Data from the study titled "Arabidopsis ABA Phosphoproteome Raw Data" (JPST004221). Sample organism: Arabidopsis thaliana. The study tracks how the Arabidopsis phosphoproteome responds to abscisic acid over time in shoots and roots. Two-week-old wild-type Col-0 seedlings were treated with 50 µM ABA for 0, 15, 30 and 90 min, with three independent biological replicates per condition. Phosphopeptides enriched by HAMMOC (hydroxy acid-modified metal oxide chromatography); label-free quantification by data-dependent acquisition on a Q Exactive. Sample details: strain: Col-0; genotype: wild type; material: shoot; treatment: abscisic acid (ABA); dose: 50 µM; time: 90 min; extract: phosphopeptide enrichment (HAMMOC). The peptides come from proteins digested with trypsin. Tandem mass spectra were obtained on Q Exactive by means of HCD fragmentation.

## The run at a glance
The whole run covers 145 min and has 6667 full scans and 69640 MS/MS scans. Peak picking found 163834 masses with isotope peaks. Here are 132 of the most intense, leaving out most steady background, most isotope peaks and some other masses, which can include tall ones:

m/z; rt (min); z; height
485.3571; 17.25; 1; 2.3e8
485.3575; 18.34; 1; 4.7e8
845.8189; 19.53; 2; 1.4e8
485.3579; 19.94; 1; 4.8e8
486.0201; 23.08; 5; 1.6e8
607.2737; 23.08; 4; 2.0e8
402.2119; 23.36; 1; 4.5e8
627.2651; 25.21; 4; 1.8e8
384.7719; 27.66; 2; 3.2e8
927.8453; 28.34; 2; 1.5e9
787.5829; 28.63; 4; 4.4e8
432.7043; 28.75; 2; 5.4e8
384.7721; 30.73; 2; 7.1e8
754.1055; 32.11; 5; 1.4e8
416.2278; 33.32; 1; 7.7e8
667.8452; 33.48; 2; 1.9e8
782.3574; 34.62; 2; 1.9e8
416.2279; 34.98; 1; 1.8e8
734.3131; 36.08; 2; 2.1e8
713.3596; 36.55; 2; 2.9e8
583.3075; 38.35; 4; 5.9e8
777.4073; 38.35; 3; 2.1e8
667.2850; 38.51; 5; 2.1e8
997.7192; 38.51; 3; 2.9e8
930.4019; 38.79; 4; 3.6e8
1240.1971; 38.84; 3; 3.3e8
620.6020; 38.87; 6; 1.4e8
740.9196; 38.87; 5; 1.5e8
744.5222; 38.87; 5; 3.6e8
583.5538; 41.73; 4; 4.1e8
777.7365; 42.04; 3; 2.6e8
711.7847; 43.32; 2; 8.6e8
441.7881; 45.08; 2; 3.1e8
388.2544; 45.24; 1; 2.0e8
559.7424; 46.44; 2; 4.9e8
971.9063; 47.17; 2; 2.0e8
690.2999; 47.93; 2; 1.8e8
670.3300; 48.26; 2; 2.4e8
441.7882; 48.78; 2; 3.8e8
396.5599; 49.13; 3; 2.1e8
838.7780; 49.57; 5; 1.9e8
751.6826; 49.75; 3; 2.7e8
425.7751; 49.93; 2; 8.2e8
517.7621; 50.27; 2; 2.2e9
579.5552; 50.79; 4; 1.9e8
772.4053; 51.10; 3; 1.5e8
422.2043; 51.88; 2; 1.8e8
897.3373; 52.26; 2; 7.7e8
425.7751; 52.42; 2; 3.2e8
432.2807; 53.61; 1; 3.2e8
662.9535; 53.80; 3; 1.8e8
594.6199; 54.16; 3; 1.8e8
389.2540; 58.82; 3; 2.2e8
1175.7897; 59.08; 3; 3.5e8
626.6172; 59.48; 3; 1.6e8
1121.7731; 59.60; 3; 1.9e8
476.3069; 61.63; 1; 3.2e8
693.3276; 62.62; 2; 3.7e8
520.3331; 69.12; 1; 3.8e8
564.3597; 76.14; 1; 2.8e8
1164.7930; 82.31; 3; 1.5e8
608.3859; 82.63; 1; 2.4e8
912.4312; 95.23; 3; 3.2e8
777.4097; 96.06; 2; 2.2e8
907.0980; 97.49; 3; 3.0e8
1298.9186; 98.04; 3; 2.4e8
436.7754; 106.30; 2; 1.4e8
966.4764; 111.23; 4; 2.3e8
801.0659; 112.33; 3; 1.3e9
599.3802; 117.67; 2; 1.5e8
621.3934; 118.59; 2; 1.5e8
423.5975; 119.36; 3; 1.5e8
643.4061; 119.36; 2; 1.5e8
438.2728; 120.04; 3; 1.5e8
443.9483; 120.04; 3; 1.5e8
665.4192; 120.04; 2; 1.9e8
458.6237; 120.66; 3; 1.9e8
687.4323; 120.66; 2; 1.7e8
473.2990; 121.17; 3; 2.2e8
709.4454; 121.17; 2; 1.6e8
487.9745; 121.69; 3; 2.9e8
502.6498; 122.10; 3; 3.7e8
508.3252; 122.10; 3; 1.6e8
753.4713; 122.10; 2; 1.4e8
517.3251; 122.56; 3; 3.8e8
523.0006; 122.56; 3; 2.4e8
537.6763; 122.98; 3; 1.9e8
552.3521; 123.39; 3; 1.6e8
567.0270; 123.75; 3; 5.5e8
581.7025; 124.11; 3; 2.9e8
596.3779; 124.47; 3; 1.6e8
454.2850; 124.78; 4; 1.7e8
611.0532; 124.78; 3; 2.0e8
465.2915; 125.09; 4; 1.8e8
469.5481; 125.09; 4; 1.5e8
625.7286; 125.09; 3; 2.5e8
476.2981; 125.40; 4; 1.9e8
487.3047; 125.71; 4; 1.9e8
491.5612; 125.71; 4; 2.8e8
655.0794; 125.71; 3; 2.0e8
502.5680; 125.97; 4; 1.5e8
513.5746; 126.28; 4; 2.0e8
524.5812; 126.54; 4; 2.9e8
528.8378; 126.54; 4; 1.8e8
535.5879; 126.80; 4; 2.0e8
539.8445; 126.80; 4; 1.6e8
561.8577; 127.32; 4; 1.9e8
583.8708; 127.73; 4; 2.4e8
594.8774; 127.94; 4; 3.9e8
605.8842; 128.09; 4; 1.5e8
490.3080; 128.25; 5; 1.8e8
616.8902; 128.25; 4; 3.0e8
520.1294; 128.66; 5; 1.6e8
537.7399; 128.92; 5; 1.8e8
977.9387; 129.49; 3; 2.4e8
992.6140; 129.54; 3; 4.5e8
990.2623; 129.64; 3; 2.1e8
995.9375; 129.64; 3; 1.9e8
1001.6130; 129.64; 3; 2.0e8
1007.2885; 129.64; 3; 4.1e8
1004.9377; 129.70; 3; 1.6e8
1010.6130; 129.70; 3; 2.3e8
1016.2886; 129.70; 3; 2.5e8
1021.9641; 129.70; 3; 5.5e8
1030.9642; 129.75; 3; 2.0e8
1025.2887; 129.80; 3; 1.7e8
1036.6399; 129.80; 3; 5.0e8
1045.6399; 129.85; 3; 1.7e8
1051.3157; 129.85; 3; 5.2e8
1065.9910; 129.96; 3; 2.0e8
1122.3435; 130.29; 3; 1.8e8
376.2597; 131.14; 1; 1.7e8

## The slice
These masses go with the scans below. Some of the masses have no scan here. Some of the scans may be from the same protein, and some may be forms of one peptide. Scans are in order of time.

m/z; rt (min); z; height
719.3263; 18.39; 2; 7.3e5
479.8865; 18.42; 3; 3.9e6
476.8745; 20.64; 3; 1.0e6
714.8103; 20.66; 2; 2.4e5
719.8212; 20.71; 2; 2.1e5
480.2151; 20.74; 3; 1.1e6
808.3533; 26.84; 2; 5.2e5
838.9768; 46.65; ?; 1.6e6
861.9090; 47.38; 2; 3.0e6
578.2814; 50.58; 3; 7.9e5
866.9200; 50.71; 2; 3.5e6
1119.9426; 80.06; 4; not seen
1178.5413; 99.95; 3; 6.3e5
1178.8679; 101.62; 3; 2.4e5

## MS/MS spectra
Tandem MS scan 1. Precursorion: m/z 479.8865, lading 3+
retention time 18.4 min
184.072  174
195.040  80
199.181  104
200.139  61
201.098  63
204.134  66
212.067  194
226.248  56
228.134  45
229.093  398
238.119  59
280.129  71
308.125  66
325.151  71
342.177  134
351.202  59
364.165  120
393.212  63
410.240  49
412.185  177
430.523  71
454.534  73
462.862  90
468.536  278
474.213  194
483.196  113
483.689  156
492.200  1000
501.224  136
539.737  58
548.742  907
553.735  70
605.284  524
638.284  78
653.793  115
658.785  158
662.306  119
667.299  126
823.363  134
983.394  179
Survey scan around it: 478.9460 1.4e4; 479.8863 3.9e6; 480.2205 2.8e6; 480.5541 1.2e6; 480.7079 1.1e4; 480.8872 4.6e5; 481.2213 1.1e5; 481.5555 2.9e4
Ion assignments: 200.139: int. NL-28; 201.098: a2; 204.134: y2; 212.067: b2-17; 228.134: int. NL; 229.093: b2; 325.151: b3-17; 342.177: b3; 364.165: y3; 412.185: y7^2; 474.213: precursor-17^3; 483.689: y8-17^2; 492.200: y8^2; 501.224: y4; 548.742: y9^2; 605.284: y10^2; 638.284: y5; 653.793: y11-17^2; 662.306: y11^2; 823.363: y7; 983.394: y8
Proposed sequence: NNLIC(cam)GQHHC(cam)GK (high, 99%)
Source protein: Large ribosomal subunit protein uL2cz/uL2cy (rpl2-A, P56791)

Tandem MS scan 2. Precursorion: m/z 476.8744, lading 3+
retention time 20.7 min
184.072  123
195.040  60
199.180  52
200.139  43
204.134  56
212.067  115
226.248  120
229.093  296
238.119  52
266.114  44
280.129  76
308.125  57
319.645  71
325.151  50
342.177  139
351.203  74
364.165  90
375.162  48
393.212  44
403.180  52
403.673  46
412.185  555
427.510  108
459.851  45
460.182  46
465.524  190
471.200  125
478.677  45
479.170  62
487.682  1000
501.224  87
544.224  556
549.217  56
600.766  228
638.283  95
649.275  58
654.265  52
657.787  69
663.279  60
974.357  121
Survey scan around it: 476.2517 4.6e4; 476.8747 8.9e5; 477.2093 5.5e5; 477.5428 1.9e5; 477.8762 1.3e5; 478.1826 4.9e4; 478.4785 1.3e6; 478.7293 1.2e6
Against scan 1, this peptide measures about 9.04 Da lighter. Shared peaks include that scan's b2, b3, y2, y3, y4, y5 and y7^2. Shifted by that mass, divided by the ion's charge: that scan's y8 to 974.357, y8^2 to 487.682, y9^2 to 544.224, y10^2 to 600.766, y11^2 to 657.787.
Ion assignments: 204.134: y2; 212.067: b2-17; 229.093: b2; 319.645: y5^2; 325.151: b3-17; 342.177: b3; 364.165: y3; 375.162: y6-17^2; 403.180: int. QHH; 403.673: y7-17^2; 412.185: y7^2; 471.200: precursor-17^3; 479.170: y8-17^2; 487.682: y8^2; 501.224: y4; 544.224: y9^2; 600.766: y10^2; 638.283: y5; 649.275: y11-17^2; 657.787: y11^2; 663.279: b6; 974.357: y8
Proposed sequence: NNLIC(triox)GQHHC(cam)GK (fairly high, 90%)
Source protein: Large ribosomal subunit protein uL2cz/uL2cy (rpl2-A, P56791)

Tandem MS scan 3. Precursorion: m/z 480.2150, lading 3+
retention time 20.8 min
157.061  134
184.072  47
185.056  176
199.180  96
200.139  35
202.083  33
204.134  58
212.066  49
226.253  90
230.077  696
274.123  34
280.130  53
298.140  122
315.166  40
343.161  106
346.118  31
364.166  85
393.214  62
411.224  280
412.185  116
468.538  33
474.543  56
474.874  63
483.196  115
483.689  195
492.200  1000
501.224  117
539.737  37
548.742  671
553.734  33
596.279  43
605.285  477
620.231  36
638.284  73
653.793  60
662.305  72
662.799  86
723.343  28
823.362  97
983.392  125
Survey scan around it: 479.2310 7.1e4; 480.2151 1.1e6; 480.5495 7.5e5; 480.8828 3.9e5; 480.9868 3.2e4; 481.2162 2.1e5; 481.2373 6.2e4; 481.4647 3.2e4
Compared with scan 1, this peptide measures about 0.99 Da heavier. Recurring here: that scan's y5, y7, y7^2, y8, y8^2, y9^2, y10^2 and y11^2. Moved by the same mass: scan 1's b2 to 230.077, b3 to 343.161.
Ion assignments: 202.083: a2; 204.134: y2; 212.066: b2-18; 230.077: b2; 274.123: int. IC(cam); 315.166: a3; 343.161: b3; 346.118: int. C(cam)GQ; 364.166: y3; 412.185: y7^2; 474.543: precursor-17^3; 474.874: precursor-17^3 isotope; 483.689: y8-17^2; 492.200: y8^2; 501.224: y4; 548.742: y9^2; 605.285: y10^2; 638.284: y5; 653.793: y11-17^2; 662.305: y11^2; 823.362: y7; 983.392: y8
Proposed sequence: N(deam)NLIC(cam)GQHHC(cam)GK (low, 55%); or NN(deam)LIC(cam)GQHHC(cam)GK (low, 45%)
Source protein: Large ribosomal subunit protein uL2cz/uL2cy (rpl2-A, P56791)

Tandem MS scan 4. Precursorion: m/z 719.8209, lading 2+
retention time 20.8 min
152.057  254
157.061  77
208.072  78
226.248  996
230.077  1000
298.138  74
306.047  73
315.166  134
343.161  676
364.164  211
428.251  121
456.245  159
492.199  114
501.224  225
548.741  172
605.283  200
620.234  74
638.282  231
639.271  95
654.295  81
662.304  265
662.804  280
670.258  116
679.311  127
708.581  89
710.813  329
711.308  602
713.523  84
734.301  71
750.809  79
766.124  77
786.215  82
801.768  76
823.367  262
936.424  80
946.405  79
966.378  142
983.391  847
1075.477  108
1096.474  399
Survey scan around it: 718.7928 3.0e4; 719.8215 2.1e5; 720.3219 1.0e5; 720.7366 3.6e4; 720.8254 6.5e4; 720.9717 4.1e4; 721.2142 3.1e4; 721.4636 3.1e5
Compared with scan 1, this peptide measures about 0.99 Da heavier. The peaks in common include that scan's y4, y5, y7, y8, y8^2, y9^2, y10^2 and y11^2. Shifted by that mass: that scan's b2 to 230.077, b3 to 343.161.
Ion assignments: 230.077: b2; 315.166: a3; 343.161: b3; 364.164: y3; 428.251: a4; 456.245: b4; 492.199: y8^2; 501.224: y4; 548.741: y9^2; 605.283: y10^2; 638.282: y5; 662.304: y11^2; 662.804: y11^2 isotope; 710.813: precursor-18^2; 711.308: precursor-17^2; 823.367: y7; 983.391: y8; 1075.477: b9; 1096.474: y9
Proposed sequence: N(deam)NLIC(cam)GQHHC(cam)GK (fairly high, 85%); or NN(deam)LIC(cam)GQHHC(cam)GK (very low, 10%)
Source protein: Large ribosomal subunit protein uL2cz/uL2cy (rpl2-A, P56791)

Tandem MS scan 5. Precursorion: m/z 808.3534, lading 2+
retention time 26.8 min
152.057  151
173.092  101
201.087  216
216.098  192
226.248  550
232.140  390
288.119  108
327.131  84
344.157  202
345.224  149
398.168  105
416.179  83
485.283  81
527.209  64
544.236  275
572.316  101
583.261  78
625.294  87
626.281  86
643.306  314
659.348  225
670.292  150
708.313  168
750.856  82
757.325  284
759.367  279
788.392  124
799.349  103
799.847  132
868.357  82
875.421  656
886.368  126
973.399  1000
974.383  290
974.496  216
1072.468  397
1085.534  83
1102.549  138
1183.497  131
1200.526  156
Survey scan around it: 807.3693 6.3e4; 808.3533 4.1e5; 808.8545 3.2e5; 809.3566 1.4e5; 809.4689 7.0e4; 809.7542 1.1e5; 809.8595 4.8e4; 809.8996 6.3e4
Ion assignments: 173.092: a2; 201.087: b2; 216.098: int. SQ; 232.140: y2; 288.119: b3; 344.157: int. SQQ; 345.224: y3; 398.168: b4-18; 416.179: b4; 485.283: y5-98; 527.209: b5-17; 544.236: b5; 572.316: y6-98; 583.261: y5; 625.294: b6-18; 626.281: b6-17; 643.306: b6; 659.348: y7-98; 670.292: y6; 708.313: y13^2; 757.325: y7; 759.367: precursor-98^2; 788.392: y8-98; 799.349: precursor-18^2; 799.847: precursor-18^2 isotope; 868.357: y8-18; 875.421: y9-98; 886.368: y8; 973.399: y9; 974.496: y10-98; 1072.468: y10; 1102.549: y11-98; 1183.497: y11-17; 1200.526: y11
Proposed sequence: AESQQVSESSGT(ph)IGR (fairly high, 95%)
Source protein: Exocyst complex component SEC10a (SEC10a, X5JA13) (or a close relative)

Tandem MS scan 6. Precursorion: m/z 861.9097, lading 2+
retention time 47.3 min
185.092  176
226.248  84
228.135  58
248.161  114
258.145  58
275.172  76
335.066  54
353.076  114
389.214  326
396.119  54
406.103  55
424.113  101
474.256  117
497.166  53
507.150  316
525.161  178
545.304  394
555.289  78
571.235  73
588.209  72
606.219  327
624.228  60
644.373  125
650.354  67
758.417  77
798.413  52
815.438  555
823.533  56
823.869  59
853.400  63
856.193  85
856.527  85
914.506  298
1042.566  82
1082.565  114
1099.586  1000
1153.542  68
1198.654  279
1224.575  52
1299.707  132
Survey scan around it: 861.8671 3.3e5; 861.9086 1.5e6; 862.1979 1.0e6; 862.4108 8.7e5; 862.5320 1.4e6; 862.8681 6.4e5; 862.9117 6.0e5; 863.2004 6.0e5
Ion assignments: 228.135: int. QV; 258.145: y2-17; 275.172: y2; 335.066: b3-18; 353.076: b3; 389.214: y3; 396.119: a4; 406.103: b4-18; 424.113: b4; 497.166: a5; 507.150: b5-18; 525.161: b5; 545.304: y5; 606.219: b6-18; 624.228: b6; 644.373: y6; 650.354: y13^2; 758.417: y7; 798.413: y8-17; 815.438: y8; 853.400: precursor-17^2; 914.506: y9; 1042.566: y10; 1082.565: y11-17; 1099.586: y11; 1198.654: y12; 1299.707: y13
Proposed sequence: NC(triox)SATVGQVGNVGVNQK (fairly high, 85%)
Source protein: Large ribosomal subunit protein uL2cz/uL2cy (rpl2-A, P56791)

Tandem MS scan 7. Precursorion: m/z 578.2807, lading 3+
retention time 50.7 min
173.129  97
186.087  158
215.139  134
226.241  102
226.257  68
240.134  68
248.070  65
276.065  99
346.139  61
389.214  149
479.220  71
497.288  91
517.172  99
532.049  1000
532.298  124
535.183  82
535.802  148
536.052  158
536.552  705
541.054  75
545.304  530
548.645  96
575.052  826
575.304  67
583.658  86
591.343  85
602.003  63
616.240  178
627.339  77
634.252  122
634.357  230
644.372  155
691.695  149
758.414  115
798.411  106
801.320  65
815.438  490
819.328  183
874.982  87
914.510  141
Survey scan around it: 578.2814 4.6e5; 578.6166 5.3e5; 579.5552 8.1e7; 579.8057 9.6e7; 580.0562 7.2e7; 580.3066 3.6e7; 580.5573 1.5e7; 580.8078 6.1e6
Relative to scan 6, the neutral mass is about 10.02 Da heavier. Shared peaks include that scan's y3, y5, y6, y7, y8 and y9. Moved by the same mass: scan 6's b5 to 535.183, b6 to 634.252.
Ion assignments: 248.070: a2; 276.065: b2; 389.214: y3; 517.172: b5-18; 535.183: b5; 545.304: y5; 616.240: b6-18; 627.339: y6-17; 634.252: b6; 644.372: y6; 758.414: y7; 798.411: y8-17; 801.320: b8-18; 815.438: y8; 819.328: b8; 914.510: y9
Proposed sequence: N(deam)C(cam)SATVGQVGNVGVNQK (high, 99%)
Source protein: Large ribosomal subunit protein uL2cz/uL2cy (rpl2-A, P56791)

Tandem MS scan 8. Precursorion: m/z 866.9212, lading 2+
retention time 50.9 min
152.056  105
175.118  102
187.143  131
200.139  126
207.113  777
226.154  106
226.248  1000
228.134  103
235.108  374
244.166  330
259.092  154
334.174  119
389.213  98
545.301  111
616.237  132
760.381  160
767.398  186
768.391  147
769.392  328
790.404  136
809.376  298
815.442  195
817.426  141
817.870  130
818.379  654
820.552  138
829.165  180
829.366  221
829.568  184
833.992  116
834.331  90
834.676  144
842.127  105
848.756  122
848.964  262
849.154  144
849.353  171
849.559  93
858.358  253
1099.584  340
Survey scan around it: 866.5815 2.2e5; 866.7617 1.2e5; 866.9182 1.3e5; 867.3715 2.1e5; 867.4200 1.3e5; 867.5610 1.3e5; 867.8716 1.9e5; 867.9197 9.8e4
The same neutral mass as scan 7, in a different charge state and at about the same time. Recurring here: scan 7's y3, y5 and y8.
Ion assignments: 389.213: y3; 545.301: y5; 616.237: b6-18; 815.442: y8; 1099.584: y11
Proposed sequence: N(deam)C(cam)SATVGQVGNVGVNQK (low, 55%)
Source protein: Large ribosomal subunit protein uL2cz/uL2cy (rpl2-A, P56791), if the peptide is right

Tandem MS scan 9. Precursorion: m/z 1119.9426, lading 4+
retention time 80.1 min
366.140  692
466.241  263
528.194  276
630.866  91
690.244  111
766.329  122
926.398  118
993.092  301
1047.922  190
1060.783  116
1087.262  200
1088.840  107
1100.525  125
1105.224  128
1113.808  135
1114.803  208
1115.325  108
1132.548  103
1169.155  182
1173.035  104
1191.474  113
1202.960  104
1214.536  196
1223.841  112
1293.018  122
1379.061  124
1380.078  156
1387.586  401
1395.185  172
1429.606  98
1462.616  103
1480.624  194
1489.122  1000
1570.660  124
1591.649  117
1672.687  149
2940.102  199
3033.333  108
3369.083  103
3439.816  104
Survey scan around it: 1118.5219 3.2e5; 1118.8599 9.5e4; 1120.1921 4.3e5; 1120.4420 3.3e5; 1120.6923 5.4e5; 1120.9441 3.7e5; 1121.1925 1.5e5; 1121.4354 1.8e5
Ion assignments: none made
Proposed sequence: no peptide assigned

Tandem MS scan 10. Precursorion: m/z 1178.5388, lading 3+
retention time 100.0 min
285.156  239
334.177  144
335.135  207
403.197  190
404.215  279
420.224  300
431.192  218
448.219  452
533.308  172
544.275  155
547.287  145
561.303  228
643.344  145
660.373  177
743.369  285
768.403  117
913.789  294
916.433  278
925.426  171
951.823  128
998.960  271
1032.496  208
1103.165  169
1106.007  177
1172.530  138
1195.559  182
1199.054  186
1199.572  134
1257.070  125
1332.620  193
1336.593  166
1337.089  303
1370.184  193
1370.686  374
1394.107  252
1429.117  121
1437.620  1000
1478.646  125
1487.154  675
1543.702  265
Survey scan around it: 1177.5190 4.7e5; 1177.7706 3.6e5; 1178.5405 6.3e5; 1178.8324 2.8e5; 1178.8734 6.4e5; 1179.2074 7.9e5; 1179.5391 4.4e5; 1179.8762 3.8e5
Ion assignments: 285.156: b3; 334.177: int. GYI; 335.135: int. NGY; 420.224: a4; 431.192: b4-17; 448.219: b4; 533.308: a5; 544.275: b5-17; 561.303: b5; 643.344: b6-17; 660.373: b6; 743.369: y7; 925.426: y16^2; 998.960: y17^2; 1032.496: y10; 1106.007: y19^2; 1172.530: precursor-18^3; 1195.559: y11; 1199.054: y21^2; 1332.620: y12; 1336.593: y23^2; 1337.089: b23-17^2; 1394.107: y24^2; 1429.117: y25-17^2; 1437.620: y25^2; 1478.646: y26-17^2; 1487.154: y26^2; 1543.702: y27^2
Proposed sequence: LNGYIVSDC(cam)DSVDVFFNQQHYTSTPEEAAAR (fairly high, 90%)
Source protein: Beta-D-xylosidase 1 (BXL1, Q9FGY1)

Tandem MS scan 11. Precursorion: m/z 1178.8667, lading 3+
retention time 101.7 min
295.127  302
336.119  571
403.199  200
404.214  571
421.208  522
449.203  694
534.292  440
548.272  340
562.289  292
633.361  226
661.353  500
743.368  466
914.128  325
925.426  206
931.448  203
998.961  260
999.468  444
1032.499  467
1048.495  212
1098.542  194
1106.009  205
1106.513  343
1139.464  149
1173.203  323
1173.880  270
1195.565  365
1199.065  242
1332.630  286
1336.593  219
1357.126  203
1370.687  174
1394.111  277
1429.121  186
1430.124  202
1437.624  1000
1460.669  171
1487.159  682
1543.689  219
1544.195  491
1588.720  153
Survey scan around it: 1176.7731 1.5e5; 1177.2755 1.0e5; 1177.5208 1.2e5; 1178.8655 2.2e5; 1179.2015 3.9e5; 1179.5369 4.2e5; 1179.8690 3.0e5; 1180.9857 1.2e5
Against scan 10, this peptide measures about 0.98 Da heavier. Recurring here: that scan's y17^2, y19^2, y21^2, y23^2, y24^2, y25^2, y26^2 and y27^2. Moved by the same mass: that scan's b4 to 449.203, b5 to 562.289, b6 to 661.353.
Ion assignments: 336.119: int. N(deam)GY; 421.208: a4; 449.203: b4; 534.292: a5; 562.289: b5; 633.361: a6; 661.353: b6; 743.368: y7; 925.426: y16^2; 931.448: y9; 998.961: y17^2; 999.468: y17^2 isotope; 1032.499: y10; 1048.495: y18^2; 1106.009: y19^2; 1106.513: y19^2 isotope; 1173.203: precursor-17^3; 1195.565: y11; 1199.065: y21^2; 1332.630: y12; 1336.593: y23^2; 1394.111: y24^2; 1429.121: y25-17^2; 1437.624: y25^2; 1460.669: y13; 1487.159: y26^2; 1543.689: y27^2; 1544.195: y27^2 isotope; 1588.720: y14
Proposed sequence: LN(deam)GYIVSDC(cam)DSVDVFFNQQHYTSTPEEAAAR (fairly high, 95%)
Source protein: Beta-D-xylosidase 1 (BXL1, Q9FGY1)

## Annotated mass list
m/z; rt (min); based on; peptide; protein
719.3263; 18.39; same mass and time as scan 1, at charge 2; NNLIC(cam)GQHHC(cam)GK; rpl2-A
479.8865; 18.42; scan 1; NNLIC(cam)GQHHC(cam)GK; rpl2-A
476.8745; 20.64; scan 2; NNLIC(triox)GQHHC(cam)GK; rpl2-A
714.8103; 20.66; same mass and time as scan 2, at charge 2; NNLIC(triox)GQHHC(cam)GK; rpl2-A
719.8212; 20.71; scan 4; N(deam)NLIC(cam)GQHHC(cam)GK (site uncertain); rpl2-A
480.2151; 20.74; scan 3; N(deam)NLIC(cam)GQHHC(cam)GK (site uncertain); rpl2-A
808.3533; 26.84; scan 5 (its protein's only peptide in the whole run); AESQQVSESSGT(ph)IGR; SEC10a (or a close relative) (rests on one peptide)
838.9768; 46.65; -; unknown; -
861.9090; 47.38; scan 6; NC(triox)SATVGQVGNVGVNQK; rpl2-A
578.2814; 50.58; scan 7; N(deam)C(cam)SATVGQVGNVGVNQK; rpl2-A
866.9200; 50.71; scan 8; N(deam)C(cam)SATVGQVGNVGVNQK (uncertain); rpl2-A, if the peptide is right
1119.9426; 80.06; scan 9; unknown; -
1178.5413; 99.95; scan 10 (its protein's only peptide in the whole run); LNGYIVSDC(cam)DSVDVFFNQQHYTSTPEEAAAR; BXL1 (rests on one peptide)
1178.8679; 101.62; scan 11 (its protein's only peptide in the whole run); LN(deam)GYIVSDC(cam)DSVDVFFNQQHYTSTPEEAAAR; BXL1 (rests on one peptide)

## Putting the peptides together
- Scans 1, 2, 3, 4, 6 and 7: 2 peptides of Large ribosomal subunit protein uL2cz/uL2cy (rpl2-A, P56791). These scans cover residues 28-39 and 185-201 of its 274 residues. Scan 8 may belong here too.